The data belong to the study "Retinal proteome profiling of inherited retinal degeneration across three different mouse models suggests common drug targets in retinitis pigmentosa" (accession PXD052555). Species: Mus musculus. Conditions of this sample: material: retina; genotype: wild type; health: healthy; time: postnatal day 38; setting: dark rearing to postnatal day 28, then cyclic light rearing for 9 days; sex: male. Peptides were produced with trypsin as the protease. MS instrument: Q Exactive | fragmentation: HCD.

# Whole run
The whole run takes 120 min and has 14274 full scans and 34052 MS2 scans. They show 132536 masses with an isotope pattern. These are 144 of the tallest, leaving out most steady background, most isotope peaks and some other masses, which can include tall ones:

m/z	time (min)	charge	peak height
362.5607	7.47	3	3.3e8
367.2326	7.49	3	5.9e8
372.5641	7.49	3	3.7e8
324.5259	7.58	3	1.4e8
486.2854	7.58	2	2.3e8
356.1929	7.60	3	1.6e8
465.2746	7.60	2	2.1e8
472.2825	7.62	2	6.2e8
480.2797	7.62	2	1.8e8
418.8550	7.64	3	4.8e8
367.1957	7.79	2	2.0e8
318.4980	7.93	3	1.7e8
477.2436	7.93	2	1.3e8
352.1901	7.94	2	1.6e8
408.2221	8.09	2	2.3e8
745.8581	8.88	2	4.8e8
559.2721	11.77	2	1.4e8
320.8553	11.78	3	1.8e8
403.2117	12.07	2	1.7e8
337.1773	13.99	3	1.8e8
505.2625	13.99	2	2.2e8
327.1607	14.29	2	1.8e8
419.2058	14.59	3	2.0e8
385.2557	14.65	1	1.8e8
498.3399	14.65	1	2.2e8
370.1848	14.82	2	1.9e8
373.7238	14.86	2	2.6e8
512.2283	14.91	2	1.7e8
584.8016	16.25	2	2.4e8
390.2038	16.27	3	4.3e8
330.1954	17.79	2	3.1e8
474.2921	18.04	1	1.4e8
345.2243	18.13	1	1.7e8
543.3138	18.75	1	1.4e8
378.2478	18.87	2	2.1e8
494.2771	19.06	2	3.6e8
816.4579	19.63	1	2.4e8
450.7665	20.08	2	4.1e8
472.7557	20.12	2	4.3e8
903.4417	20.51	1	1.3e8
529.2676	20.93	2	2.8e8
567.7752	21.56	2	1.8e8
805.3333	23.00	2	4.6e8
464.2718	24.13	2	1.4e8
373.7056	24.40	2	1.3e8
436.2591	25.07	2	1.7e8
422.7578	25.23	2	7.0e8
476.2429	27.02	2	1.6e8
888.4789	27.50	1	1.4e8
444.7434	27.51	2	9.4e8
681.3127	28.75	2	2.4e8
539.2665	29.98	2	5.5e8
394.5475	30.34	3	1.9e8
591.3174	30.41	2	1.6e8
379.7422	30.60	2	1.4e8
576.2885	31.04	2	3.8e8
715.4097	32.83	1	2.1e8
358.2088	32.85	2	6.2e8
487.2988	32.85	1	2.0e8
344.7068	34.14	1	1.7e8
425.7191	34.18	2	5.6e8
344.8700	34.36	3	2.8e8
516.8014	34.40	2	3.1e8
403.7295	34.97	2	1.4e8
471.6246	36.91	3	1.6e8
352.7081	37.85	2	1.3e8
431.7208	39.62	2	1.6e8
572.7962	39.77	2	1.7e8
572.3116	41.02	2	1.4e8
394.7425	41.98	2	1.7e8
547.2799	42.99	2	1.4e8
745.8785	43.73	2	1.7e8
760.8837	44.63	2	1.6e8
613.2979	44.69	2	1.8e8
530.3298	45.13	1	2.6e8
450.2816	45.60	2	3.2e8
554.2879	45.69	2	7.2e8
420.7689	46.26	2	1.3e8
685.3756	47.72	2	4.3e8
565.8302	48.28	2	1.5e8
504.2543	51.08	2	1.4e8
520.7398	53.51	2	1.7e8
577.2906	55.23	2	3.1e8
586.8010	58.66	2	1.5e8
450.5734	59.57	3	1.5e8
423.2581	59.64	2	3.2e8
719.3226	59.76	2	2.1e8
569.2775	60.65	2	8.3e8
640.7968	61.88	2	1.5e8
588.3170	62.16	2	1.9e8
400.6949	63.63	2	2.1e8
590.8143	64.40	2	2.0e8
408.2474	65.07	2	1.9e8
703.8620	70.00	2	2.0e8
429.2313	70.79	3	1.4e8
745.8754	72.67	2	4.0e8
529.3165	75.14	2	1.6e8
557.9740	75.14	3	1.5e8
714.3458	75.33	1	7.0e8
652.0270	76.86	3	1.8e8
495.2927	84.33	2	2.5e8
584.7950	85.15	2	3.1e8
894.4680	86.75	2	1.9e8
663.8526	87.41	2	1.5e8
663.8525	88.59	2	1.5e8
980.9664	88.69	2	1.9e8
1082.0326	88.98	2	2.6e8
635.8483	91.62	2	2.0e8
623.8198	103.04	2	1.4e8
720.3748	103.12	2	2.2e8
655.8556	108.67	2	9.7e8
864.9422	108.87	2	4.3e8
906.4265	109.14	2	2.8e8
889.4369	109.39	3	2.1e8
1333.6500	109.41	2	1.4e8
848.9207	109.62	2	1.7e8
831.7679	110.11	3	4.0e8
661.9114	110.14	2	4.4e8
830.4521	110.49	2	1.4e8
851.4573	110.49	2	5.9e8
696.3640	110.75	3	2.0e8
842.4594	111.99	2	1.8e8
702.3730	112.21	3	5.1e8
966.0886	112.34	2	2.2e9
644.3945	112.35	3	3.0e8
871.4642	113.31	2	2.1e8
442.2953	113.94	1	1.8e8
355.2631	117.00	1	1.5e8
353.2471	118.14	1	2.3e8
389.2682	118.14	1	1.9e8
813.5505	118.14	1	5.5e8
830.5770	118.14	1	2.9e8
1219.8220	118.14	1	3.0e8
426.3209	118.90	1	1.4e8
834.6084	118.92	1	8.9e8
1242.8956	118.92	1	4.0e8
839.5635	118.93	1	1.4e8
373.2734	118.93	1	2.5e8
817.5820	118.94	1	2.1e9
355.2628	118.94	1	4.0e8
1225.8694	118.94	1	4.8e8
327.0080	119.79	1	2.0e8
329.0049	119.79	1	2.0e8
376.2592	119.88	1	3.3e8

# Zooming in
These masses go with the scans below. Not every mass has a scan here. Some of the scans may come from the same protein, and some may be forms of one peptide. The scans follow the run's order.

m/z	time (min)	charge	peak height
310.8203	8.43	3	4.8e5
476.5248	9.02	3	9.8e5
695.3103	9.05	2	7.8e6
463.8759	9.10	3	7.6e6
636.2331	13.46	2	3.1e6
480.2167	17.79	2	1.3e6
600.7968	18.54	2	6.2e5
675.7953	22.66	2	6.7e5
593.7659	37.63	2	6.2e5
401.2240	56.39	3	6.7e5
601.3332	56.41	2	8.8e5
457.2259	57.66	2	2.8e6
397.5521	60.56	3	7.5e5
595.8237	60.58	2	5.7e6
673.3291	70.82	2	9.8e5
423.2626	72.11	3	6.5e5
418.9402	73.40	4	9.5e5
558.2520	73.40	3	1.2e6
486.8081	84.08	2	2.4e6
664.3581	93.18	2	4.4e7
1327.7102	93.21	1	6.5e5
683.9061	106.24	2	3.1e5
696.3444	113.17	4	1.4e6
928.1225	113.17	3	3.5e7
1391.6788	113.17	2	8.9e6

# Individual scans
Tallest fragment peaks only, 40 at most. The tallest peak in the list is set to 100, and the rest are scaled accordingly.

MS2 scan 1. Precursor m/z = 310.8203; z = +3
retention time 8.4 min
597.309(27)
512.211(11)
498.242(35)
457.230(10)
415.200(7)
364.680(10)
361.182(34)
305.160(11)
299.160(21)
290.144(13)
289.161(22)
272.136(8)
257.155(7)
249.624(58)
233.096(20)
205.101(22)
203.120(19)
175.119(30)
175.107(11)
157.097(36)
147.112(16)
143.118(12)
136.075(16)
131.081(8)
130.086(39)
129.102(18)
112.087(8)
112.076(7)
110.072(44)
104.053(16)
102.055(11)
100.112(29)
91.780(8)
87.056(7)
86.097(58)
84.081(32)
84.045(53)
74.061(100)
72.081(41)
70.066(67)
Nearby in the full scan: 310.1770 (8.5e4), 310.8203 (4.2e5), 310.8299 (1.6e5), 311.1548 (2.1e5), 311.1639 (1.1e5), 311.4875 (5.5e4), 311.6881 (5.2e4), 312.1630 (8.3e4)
Call: TTMVHGER
Est. probability: 99%
From: Isoform 3 of Ankyrin-2 (Ank2, Q8C8R3-3) (or a close relative)
Peaks accounted for: 175.12 [y1 +R], 361.18 [y3 +GE], 498.24 [y4 +H], 249.62 [y4^2+], 597.31 [y5 +V], 299.16 [y5^2+], 364.68 [y6^2+ +M], 415.20 [y7^2+ +T], 74.06 [a1], 175.11 [a2], 205.10 [TM-28 internal], 233.10 [TM internal], 72.08 [imm. V], 84.05 [imm. E-18], 102.06 [imm. E], 104.05 [imm. M], 110.07 [imm. H], 112.09 [imm. R-17]

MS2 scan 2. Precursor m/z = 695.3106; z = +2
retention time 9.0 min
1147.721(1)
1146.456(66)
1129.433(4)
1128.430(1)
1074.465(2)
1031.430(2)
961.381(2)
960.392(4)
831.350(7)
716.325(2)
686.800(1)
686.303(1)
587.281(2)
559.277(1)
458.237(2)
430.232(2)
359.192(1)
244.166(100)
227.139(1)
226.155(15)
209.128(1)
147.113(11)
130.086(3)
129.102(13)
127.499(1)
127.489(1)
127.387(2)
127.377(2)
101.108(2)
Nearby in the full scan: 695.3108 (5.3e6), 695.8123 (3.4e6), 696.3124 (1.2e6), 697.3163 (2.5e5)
Call: RTAEEEDEADPK
Est. probability: 99%
From: Ptms protein (Ptms, Q66JR8)
Peaks accounted for: 147.11 [y1 +K], 244.17 [y2 +P], 359.19 [y3 +D], 430.23 [y4 +A], 559.28 [y5 +E], 458.24 [b4], 587.28 [b5 +E], 716.33 [b6 +E], 831.35 [b7 +D], 960.39 [b8 +E], 1031.43 [b9 +A], 1146.46 [b10 +D], 129.10 [y1-18], 130.09 [y1-17], 226.16 [y2-18], 227.14 [y2-17], 1129.43 [b10-17], 686.30 [prec-18^2+], 686.80 [prec-17^2+], 101.11 [imm. K]

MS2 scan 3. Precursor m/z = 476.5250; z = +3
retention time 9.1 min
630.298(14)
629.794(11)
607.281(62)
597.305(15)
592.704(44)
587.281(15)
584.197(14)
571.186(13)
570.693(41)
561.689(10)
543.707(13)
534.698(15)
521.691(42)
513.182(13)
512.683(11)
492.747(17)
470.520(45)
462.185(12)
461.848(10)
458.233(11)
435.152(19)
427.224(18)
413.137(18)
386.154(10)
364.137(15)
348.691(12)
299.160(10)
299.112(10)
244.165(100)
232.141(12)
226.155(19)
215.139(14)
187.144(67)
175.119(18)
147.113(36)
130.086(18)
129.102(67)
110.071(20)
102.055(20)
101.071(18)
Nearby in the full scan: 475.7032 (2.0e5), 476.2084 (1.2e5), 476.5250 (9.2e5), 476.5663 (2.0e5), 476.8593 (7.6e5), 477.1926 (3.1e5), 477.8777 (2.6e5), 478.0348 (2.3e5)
Call: RTAEEEDEADPK with a calcium ion in place of two protons (+37.947 Da) (unlocalised)
Est. probability: 40%
From: Ptms protein (Ptms, Q66JR8), if the peptide is right
Peaks accounted for: 147.11 [y1 +K], 244.17 [y2 +P], 458.23 [b4], 587.28 [b5 +E], 435.15 [b7^2+ +ED(+37.95)], 592.70 [b10^2+ +EAD], 129.10 [y1-18], 130.09 [y1-17], 226.16 [y2-18], 584.20 [b10-17^2+], 470.52 [prec-18^3+], 102.06 [imm. E]

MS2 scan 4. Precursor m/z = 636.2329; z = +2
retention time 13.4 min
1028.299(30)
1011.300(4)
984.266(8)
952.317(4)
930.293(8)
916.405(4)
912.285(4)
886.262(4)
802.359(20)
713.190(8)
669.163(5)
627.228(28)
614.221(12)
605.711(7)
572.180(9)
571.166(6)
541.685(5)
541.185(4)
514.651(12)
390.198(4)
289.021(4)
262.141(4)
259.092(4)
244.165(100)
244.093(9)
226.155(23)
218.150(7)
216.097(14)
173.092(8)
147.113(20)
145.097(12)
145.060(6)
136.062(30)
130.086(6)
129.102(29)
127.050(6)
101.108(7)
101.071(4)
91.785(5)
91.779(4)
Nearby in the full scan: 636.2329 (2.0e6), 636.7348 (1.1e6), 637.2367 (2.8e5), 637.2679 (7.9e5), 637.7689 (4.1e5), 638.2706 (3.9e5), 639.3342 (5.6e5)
Call: TAEEEDEADPK and a calcium ion in place of two protons (+37.947 Da), position not fixed by the fragments
Est. probability: 40%
From: Ptms protein (Ptms, Q66JR8), if the peptide is right
Peaks accounted for: 147.11 [y1 +K], 244.17 [y2 +P], 173.09 [b2 +TA], 713.19 [b6], 1028.30 [b9 +EAD], 129.10 [y1-18], 130.09 [y1-17], 226.16 [y2-18], 952.32 [y8-18], 541.19 [y9-18^2+], 145.10 [a2], 627.23 [prec-18^2+], 101.11 [imm. K], 541.69 [y9-18^2+ iso1]

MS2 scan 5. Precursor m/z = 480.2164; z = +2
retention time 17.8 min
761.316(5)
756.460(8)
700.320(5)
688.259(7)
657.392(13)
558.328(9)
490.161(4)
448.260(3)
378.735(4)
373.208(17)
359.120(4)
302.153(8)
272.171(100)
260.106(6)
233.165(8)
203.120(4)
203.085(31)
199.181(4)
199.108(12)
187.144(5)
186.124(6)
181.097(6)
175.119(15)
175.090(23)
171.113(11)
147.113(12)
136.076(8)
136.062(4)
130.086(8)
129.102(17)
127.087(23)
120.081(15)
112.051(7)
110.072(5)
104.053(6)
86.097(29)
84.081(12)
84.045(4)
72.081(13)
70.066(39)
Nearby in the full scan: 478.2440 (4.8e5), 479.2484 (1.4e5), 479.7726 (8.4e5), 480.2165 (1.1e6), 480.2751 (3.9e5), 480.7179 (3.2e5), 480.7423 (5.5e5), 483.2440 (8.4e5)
Call: not identified

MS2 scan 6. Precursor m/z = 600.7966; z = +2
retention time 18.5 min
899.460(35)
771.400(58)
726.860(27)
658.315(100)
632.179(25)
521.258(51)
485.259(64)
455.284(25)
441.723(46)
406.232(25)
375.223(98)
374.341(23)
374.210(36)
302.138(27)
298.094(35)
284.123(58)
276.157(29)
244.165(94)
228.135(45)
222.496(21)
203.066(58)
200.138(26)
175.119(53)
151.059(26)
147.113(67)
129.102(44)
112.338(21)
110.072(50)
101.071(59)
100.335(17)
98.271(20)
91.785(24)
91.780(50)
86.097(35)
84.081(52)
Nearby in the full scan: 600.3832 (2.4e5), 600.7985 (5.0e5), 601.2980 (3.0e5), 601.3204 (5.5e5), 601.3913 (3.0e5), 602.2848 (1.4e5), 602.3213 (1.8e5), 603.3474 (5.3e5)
Call: DSVQIHDTTGK
Est. probability: 99%
From: Fibrinogen gamma chain (Fgg, Q8VCM7)
Peaks accounted for: 147.11 [y1 +K], 406.23 [y4 +TTG], 521.26 [y5 +D], 658.32 [y6 +H], 771.40 [y7 +I], 899.46 [y8 +Q], 203.07 [b2 +DS], 302.14 [b3 +V], 129.10 [y1-18], 441.72 [y8-17^2+], 284.12 [b3-18], 200.14 [VQ-28 internal], 228.14 [VQ internal], 84.08 [imm. K-17], 86.10 [imm. L/I], 101.07 [imm. Q], 110.07 [imm. H]

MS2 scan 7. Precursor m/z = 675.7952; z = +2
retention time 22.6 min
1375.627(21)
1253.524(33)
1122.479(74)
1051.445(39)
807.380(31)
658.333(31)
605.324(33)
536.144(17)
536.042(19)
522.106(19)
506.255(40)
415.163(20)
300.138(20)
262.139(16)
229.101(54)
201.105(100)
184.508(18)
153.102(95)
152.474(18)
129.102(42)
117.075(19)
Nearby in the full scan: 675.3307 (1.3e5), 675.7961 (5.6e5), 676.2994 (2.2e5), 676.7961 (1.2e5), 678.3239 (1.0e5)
Call: PMADESDVSGSQK
Est. probability: 99%
From: Short-wave-sensitive opsin 1 (Opn1sw, P51491)
Peaks accounted for: 506.26 [y5], 605.32 [y6 +V], 807.38 [y8 +SD], 1051.45 [y10 +DE], 1122.48 [y11 +A], 1253.52 [y12 +M], 229.10 [b2 +PM], 300.14 [b3 +A], 415.16 [b4 +D], 129.10 [y1-18], 201.11 [a2]

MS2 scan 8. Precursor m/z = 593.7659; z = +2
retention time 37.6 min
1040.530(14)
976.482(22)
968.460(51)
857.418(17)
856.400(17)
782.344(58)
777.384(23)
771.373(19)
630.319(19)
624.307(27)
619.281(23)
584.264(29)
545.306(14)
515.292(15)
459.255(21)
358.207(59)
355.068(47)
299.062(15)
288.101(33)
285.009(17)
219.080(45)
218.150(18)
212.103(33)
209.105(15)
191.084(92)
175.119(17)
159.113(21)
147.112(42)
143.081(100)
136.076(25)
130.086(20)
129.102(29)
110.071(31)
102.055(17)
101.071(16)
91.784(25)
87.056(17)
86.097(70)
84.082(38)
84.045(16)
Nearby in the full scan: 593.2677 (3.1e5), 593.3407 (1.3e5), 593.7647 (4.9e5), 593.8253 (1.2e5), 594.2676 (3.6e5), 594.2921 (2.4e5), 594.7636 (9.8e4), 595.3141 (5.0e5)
Call: SMSVYC(+57.02)TPNK
Est. probability: 99%
From: Sarcoplasmic/endoplasmic reticulum calcium ATPase 2 (Atp2a2, O55143)
Peaks accounted for: 147.11 [y1 +K], 358.21 [y3 +PN], 459.26 [y4 +T], 619.28 [y5 +C(+57.02)], 782.34 [y6 +Y], 968.46 [y8 +SV], 219.08 [b2 +SM], 129.10 [y1-18], 130.09 [y1-17], 288.10 [b3-18], 191.08 [a2], 84.08 [imm. K-17], 87.06 [imm. N], 136.08 [imm. Y]

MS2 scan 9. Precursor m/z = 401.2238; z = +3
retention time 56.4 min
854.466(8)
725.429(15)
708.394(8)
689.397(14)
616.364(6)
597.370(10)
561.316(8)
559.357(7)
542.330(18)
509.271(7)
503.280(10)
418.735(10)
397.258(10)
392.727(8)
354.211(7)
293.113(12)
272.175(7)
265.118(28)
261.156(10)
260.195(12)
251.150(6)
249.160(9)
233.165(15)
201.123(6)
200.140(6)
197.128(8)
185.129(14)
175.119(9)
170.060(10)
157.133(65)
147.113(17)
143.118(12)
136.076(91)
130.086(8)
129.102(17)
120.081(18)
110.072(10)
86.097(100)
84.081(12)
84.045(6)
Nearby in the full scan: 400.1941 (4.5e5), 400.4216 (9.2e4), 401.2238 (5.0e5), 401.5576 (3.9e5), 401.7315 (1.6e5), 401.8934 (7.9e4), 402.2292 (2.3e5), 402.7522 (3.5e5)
Call: ALYEQSLHIK
Est. probability: 99%
From: COP9 signalosome complex subunit 2 (Cops2, P61202)
Peaks accounted for: 147.11 [y1 +K], 260.20 [y2 +I], 397.26 [y3 +H], 597.37 [y5 +SL], 725.43 [y6 +Q], 854.47 [y7 +E], 509.27 [y8^2+ +Y], 185.13 [b2 +AL], 129.10 [y1-18], 130.09 [y1-17], 708.39 [y6-17], 354.21 [y6-18^2+], 418.74 [y7-18^2+], 157.13 [a2], 201.12 [SL internal], 251.15 [LH internal], 265.12 [YE-28 internal], 293.11 [YE internal], 84.05 [imm. E-18], 84.08 [imm. K-17], 86.10 [imm. L/I], 110.07 [imm. H], 136.08 [imm. Y]

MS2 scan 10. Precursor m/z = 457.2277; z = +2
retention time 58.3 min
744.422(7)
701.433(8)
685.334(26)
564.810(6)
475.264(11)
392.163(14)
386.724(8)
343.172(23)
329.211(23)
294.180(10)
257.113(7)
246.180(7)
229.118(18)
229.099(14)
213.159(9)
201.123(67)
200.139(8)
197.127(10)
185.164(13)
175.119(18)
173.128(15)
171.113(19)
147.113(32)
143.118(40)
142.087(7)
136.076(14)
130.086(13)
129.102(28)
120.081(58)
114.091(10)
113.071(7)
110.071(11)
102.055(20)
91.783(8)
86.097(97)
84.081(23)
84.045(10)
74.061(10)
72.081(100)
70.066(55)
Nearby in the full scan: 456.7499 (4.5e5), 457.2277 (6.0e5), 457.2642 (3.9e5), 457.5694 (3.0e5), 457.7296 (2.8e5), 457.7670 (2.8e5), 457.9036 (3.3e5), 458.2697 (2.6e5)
Call: VEPMYFK
Est. probability: 75%
From: Cytoglobin (Cygb, Q9CX80), if the peptide is right
Peaks accounted for: 147.11 [y1 +K], 294.18 [y2 +F], 685.33 [y5 +PMY], 343.17 [y5^2+], 229.12 [b2 +VE], 129.10 [y1-18], 130.09 [y1-17], 201.12 [a2], 229.10 [PM internal], 392.16 [PMY internal], 70.07 [imm. P], 72.08 [imm. V], 84.05 [imm. E-18], 84.08 [imm. K-17], 102.06 [imm. E], 120.08 [imm. F], 136.08 [imm. Y]

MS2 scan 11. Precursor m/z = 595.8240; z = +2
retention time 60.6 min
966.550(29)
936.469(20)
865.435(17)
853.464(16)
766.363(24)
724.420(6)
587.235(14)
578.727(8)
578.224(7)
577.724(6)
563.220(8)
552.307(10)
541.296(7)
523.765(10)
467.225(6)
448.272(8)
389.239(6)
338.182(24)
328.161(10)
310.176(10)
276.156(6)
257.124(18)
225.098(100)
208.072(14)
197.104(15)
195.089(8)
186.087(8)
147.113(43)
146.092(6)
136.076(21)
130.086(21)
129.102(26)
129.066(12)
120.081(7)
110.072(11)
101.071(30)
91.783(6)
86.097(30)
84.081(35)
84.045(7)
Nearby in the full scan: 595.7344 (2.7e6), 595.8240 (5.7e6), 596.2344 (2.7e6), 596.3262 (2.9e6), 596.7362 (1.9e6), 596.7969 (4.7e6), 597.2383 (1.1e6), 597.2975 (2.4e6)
Call: SHLEYLSTLK
Est. probability: 99%
From: Amino acid transporter heavy chain SLC3A2 (Slc3a2, P10852)
Peaks accounted for: 147.11 [y1 +K], 448.27 [y4 +STL], 724.42 [y6 +YL], 853.46 [y7 +E], 966.55 [y8 +L], 552.31 [y9^2+ +H], 225.10 [b2 +SH], 338.18 [b3 +L], 467.23 [b4 +E], 129.10 [y1-18], 130.09 [y1-17], 197.10 [a2], 84.05 [imm. E-18], 84.08 [imm. K-17], 86.10 [imm. L/I], 110.07 [imm. H], 136.08 [imm. Y]

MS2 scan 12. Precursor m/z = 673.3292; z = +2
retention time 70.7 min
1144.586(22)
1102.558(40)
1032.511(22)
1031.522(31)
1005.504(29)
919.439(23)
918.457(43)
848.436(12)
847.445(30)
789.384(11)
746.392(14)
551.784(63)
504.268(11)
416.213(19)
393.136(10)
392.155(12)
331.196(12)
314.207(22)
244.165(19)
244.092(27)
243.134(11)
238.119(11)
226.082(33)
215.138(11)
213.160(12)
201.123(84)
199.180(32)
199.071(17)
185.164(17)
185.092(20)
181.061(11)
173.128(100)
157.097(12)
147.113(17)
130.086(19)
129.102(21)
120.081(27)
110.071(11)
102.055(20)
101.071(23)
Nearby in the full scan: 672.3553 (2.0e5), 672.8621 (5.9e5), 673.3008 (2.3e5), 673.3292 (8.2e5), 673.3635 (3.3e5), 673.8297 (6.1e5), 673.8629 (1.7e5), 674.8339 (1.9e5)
Call: ENPSATLEDLEK
Est. probability: 99%
From: Regulator of nonsense transcripts 1 (Upf1, Q9EPU0)
Peaks accounted for: 147.11 [y1 +K], 504.27 [y4 +DLE], 746.39 [y6 +LE], 847.45 [y7 +T], 1005.50 [y9 +SA], 1102.56 [y10 +P], 551.78 [y10^2+], 244.09 [b2 +EN], 129.10 [y1-18], 130.09 [y1-17], 226.08 [b2-18], 102.06 [a1]

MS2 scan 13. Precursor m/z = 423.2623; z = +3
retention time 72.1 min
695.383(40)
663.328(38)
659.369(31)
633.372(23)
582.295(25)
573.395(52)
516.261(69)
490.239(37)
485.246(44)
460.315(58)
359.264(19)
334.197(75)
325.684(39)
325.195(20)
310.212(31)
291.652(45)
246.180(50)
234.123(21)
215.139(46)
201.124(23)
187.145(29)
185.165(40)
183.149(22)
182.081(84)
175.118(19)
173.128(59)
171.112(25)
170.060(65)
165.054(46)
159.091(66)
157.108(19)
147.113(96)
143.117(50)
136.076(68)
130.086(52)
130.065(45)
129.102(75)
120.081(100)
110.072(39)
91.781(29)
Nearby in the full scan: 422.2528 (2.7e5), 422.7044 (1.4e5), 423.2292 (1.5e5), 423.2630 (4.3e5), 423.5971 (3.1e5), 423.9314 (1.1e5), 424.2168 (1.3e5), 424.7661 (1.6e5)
Call: AQREPLLTLVK
Est. probability: 99%
From: 26S proteasome non-ATPase regulatory subunit 2 (Psmd2, Q8VDM4)
Peaks accounted for: 147.11 [y1 +K], 246.18 [y2 +V], 359.26 [y3 +L], 460.32 [y4 +T], 573.40 [y5 +L], 485.25 [b4], 582.30 [b5 +P], 291.65 [b5^2+], 695.38 [b6 +L], 129.10 [y1-18], 130.09 [y1-17], 234.12 [b4-18^2+]

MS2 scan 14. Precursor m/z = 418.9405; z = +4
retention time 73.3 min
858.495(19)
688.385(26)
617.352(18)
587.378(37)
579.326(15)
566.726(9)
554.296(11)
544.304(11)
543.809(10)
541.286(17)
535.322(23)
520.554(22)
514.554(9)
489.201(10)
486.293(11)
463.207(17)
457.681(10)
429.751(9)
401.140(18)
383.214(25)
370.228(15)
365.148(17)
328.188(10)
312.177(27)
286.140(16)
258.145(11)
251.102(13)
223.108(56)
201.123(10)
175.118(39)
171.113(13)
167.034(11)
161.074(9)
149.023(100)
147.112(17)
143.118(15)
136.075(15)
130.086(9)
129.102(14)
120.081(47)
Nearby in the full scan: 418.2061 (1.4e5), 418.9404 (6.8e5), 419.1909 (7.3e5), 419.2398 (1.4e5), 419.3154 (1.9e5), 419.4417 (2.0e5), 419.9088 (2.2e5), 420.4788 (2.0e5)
Call: LGDVYVNDAFGTAHR with a calcium ion in place of two protons (+37.947 Da) (unlocalised)
Est. probability: 90%
From: Phosphoglycerate kinase 1 (Pgk1, P09411) (or a close relative)
Peaks accounted for: 175.12 [y1 +R], 312.18 [y2 +H], 383.21 [y3 +A], 541.29 [y5 +GT], 463.21 [y12^3+], 520.55 [y14^3+ +GD], 171.11 [b2 +LG], 286.14 [b3 +D], 143.12 [a2], 258.15 [a3], 120.08 [imm. F], 136.08 [imm. Y]

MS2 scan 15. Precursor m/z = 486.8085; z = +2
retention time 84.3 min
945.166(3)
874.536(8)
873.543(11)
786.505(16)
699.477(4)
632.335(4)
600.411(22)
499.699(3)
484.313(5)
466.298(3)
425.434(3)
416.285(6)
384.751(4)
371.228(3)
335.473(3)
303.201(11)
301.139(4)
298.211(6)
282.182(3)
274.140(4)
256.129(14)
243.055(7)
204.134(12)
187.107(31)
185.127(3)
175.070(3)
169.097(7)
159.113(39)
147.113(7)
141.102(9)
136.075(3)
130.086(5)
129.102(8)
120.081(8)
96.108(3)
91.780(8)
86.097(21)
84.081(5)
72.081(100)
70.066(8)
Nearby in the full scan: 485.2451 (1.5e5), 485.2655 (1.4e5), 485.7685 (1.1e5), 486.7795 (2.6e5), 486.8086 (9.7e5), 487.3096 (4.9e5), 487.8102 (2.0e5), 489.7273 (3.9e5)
Call: VSSVLALVGK
Est. probability: 99%
From: Cytoglobin (Cygb, Q9CX80)
Peaks accounted for: 147.11 [y1 +K], 204.13 [y2 +G], 303.20 [y3 +V], 416.29 [y4 +L], 600.41 [y6 +LA], 699.48 [y7 +V], 786.51 [y8 +S], 873.54 [y9 +S], 187.11 [b2 +VS], 274.14 [b3 +S], 129.10 [y1-18], 130.09 [y1-17], 384.75 [y8-18^2+], 169.10 [b2-18], 256.13 [b3-18], 159.11 [a2], 175.07 [SS internal], 185.13 [LA internal], 298.21 [LAL internal], 371.23 [SVLA internal], 72.08 [imm. V], 84.08 [imm. K-17], 86.10 [imm. L/I]

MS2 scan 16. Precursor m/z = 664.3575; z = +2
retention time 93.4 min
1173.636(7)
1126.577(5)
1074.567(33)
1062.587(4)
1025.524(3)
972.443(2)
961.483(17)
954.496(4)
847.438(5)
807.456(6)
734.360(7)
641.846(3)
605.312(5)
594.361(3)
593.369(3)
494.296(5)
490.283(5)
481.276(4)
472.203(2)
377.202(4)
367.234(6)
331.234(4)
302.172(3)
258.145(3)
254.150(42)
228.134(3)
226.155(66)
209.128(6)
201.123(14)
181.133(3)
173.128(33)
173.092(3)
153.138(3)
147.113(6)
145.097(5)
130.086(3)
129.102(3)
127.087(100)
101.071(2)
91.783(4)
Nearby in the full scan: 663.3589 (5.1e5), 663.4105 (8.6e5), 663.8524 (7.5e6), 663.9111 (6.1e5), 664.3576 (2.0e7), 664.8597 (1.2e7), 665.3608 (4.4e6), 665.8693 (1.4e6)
Call: (+57.02)-PVINIEDLTEK
Est. probability: 85%
From: Guanine nucleotide-binding protein G(T) subunit gamma-T1 (Gngt1, Q61012)
Peaks accounted for: 147.11 [y1 +K], 377.20 [y3 +TE], 490.28 [y4 +L], 605.31 [y5 +D], 734.36 [y6 +E], 847.44 [y7 +I], 961.48 [y8 +N], 1074.57 [y9 +I], 1173.64 [y10 +V], 254.15 [b2 +(+57.02)-PV], 367.23 [b3 +I], 481.28 [b4 +N], 594.36 [b5 +I], 129.10 [y1-18], 130.09 [y1-17], 258.15 [y2-18], 127.09 [a1], 226.16 [a2], 228.13 [IN internal], 472.20 [NIED internal]

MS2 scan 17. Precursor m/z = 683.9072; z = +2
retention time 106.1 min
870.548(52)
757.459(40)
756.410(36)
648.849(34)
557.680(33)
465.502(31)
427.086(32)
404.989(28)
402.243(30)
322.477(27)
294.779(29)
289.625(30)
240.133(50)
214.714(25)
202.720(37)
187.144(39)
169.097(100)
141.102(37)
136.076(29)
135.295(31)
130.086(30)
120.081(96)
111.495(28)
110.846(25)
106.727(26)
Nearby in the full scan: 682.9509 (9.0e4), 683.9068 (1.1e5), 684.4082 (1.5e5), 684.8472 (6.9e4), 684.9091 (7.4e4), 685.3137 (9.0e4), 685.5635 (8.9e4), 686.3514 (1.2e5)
Call: PAAGTVILLENLR
Est. probability: 80%
From: Phosphoglycerate kinase 1 (Pgk1, P09411), if the peptide is right
Peaks accounted for: 402.24 [y3 +NLR], 757.46 [y6 +LLE], 870.55 [y7 +I], 169.10 [b2 +PA], 240.13 [b3 +A], 141.10 [a2]

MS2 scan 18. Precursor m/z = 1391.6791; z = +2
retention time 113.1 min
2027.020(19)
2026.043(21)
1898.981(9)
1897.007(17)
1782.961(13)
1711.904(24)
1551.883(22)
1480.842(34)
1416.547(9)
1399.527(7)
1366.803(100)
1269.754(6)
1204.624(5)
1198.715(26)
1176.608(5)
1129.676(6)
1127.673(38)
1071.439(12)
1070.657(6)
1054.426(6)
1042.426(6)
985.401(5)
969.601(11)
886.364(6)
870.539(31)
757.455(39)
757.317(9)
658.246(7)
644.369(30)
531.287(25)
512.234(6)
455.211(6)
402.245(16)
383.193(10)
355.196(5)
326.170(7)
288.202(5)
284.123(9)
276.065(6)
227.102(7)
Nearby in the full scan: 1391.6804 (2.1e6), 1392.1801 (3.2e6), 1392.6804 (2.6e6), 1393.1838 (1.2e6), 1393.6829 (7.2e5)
Call: DC(+57.02)VGPEVENAC(+57.02)ANPAAGTVILLENLR
Est. probability: 99%
From: Phosphoglycerate kinase 1 (Pgk1, P09411)
Peaks accounted for: 288.20 [y2 +LR], 402.25 [y3 +N], 531.29 [y4 +E], 644.37 [y5 +L], 757.46 [y6 +L], 870.54 [y7 +I], 969.60 [y8 +V], 1070.66 [y9 +T], 1127.67 [y10 +G], 1198.72 [y11 +A], 1269.75 [y12 +A], 1366.80 [y13 +P], 1480.84 [y14 +N], 1551.88 [y15 +A], 1711.90 [y16 +C(+57.02)], 1782.96 [y17 +A], 1897.01 [y18 +N], 2026.04 [y19 +E], 1204.62 [y23^2+], 276.07 [b2 +DC(+57.02)], 658.25 [b6], 757.32 [b7 +V], 886.36 [b8 +E], 1071.44 [b10 +NA], 1416.55 [b13 +C(+57.02)AN], 1399.53 [b13-17], 227.10 [PE internal], 284.12 [GPE internal], 326.17 [PEV internal], 383.19 [VGPE internal], 455.21 [PEVE internal]

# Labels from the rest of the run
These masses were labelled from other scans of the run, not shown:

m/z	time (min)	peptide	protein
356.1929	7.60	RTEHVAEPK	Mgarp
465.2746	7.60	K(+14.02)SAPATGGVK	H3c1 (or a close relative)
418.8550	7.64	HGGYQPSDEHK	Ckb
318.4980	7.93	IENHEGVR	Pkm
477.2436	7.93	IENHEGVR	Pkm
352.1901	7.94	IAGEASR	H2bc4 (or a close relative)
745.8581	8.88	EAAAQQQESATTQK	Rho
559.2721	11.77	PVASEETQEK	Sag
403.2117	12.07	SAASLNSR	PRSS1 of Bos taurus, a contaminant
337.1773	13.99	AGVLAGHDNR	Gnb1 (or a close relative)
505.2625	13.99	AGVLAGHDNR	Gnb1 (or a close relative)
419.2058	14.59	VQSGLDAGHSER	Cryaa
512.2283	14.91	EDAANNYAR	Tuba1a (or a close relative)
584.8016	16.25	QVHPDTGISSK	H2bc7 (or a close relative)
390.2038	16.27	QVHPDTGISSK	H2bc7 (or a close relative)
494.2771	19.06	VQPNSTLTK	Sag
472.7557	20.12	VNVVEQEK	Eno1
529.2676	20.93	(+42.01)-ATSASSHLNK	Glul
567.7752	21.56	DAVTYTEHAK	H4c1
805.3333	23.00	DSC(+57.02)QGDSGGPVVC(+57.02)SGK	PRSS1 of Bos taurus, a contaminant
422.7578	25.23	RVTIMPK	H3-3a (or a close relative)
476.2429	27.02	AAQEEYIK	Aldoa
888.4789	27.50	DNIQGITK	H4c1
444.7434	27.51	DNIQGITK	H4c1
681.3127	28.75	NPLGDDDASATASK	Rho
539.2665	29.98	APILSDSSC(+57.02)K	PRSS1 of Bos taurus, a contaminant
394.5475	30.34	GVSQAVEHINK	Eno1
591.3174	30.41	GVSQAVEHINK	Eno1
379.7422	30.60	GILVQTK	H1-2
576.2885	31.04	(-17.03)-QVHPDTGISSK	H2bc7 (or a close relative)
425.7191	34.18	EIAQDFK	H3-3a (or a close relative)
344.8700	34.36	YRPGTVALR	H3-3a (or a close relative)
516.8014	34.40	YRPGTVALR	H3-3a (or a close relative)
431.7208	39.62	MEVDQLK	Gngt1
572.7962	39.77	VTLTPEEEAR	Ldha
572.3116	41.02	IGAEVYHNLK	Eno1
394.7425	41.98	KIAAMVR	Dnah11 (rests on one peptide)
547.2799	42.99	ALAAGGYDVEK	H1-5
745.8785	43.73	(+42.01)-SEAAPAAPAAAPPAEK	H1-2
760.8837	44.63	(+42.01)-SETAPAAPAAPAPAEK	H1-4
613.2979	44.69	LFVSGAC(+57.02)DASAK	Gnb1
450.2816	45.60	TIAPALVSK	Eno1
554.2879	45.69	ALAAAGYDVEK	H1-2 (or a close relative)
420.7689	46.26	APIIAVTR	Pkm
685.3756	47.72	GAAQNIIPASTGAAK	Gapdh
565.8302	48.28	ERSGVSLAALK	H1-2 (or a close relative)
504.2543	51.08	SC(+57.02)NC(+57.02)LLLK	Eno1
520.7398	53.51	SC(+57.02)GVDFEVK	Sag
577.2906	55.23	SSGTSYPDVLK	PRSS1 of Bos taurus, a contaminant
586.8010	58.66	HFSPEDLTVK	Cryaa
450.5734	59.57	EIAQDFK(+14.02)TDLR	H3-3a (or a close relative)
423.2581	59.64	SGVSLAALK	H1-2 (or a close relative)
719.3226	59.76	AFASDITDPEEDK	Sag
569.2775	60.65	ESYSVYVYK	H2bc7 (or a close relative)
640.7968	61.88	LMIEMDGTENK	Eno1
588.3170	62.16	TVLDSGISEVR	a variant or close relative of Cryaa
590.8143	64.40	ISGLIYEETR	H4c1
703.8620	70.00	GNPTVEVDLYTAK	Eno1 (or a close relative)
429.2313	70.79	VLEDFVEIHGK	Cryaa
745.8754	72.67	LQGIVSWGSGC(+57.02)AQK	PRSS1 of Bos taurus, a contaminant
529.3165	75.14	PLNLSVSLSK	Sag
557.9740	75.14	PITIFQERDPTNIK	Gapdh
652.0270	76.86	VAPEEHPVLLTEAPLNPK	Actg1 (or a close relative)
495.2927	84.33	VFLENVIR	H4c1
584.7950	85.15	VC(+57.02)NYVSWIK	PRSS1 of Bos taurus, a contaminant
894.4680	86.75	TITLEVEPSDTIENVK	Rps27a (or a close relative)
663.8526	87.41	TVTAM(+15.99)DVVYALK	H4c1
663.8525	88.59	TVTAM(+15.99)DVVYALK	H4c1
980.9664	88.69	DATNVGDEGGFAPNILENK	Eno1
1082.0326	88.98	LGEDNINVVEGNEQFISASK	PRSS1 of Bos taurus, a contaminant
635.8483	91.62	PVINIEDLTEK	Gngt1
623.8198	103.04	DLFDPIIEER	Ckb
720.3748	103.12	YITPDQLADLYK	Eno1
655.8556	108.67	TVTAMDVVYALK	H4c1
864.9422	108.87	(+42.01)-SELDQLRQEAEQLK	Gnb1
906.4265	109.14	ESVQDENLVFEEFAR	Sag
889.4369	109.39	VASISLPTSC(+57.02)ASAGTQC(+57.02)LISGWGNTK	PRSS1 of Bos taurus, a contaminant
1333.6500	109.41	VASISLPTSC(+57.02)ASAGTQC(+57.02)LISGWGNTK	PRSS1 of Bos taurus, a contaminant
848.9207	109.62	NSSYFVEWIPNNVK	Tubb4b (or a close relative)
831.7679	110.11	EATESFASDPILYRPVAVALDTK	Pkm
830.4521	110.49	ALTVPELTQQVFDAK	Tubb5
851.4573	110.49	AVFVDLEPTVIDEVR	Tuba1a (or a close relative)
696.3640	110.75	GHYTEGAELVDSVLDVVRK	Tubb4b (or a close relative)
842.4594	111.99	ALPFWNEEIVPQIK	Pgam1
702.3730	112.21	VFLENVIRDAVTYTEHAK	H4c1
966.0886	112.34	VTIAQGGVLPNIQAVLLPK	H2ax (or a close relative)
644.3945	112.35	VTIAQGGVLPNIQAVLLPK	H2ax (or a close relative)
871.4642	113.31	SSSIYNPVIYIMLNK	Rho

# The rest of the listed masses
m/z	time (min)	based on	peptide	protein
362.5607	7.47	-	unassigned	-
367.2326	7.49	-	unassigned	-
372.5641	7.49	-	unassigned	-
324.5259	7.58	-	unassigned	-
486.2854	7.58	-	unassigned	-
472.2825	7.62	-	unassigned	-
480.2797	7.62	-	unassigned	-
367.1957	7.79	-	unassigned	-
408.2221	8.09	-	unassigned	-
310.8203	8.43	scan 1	TTMVHGER	Ank2 (or a close relative)
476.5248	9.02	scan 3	RTAEEEDEADPK plus a calcium ion in place of two protons (+37.947 Da), site not determined (only a guess)	Ptms, if the peptide is right
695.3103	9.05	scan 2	RTAEEEDEADPK	Ptms
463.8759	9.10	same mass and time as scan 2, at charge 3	RTAEEEDEADPK	Ptms
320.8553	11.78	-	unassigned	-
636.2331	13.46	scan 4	TAEEEDEADPK with a calcium ion in place of two protons (+37.947 Da) (unlocalised) (only a guess)	Ptms, if the peptide is right
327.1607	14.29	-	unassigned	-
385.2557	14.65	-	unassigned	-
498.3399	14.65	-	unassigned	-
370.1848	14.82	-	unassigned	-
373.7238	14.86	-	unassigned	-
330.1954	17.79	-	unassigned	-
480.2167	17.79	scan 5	unassigned	-
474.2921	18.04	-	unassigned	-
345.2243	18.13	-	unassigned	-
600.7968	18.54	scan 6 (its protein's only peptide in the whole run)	DSVQIHDTTGK	Fgg (rests on one peptide)
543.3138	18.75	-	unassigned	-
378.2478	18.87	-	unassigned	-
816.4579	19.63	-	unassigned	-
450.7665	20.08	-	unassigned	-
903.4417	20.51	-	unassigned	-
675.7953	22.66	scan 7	PMADESDVSGSQK	Opn1sw
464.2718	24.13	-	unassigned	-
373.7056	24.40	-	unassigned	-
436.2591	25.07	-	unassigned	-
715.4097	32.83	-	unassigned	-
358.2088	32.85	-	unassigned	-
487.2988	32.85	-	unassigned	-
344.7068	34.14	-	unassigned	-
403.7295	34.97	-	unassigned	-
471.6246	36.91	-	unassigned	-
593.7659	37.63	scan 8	SMSVYC(+57.02)TPNK	Atp2a2
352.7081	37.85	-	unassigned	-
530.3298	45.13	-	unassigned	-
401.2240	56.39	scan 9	ALYEQSLHIK	Cops2
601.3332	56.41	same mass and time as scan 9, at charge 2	ALYEQSLHIK	Cops2
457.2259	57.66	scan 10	VEPMYFK (uncertain)	Cygb, if the peptide is right
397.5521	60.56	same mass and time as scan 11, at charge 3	SHLEYLSTLK	Slc3a2
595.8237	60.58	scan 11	SHLEYLSTLK	Slc3a2
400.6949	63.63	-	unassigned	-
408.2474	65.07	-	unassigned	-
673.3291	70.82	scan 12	ENPSATLEDLEK	Upf1
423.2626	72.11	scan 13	AQREPLLTLVK	Psmd2
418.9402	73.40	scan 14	LGDVYVNDAFGTAHR plus a calcium ion in place of two protons (+37.947 Da), site not determined	Pgk1 (or a close relative)
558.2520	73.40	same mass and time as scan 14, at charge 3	LGDVYVNDAFGTAHR with a calcium ion in place of two protons (+37.947 Da) (unlocalised)	Pgk1 (or a close relative)
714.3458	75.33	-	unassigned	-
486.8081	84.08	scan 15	VSSVLALVGK	Cygb
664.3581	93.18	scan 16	(+57.02)-PVINIEDLTEK	Gngt1
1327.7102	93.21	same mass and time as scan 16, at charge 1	(+57.02)-PVINIEDLTEK	Gngt1
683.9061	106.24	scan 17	PAAGTVILLENLR (uncertain)	Pgk1, if the peptide is right
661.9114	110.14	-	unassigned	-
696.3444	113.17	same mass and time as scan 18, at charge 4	DC(+57.02)VGPEVENAC(+57.02)ANPAAGTVILLENLR	Pgk1
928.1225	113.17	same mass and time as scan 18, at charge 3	DC(+57.02)VGPEVENAC(+57.02)ANPAAGTVILLENLR	Pgk1
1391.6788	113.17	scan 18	DC(+57.02)VGPEVENAC(+57.02)ANPAAGTVILLENLR	Pgk1
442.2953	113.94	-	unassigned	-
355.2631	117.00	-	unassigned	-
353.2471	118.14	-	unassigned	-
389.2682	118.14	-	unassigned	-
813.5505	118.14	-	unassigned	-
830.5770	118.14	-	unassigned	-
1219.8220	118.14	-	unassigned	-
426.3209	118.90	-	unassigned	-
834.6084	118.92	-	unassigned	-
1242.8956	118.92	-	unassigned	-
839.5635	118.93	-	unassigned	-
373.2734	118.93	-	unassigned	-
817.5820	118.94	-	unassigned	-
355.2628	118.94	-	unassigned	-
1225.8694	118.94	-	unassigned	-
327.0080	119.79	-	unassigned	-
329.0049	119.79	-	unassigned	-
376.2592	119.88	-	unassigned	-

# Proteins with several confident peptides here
- Scans 14 and 18: 2 peptides of Phosphoglycerate kinase 1 (Pgk1, P09411). These scans cover residues 98-123 and 157-171 of its 417 residues. 1 of the peptides could also come from a close relative. Scan 17 may belong here too.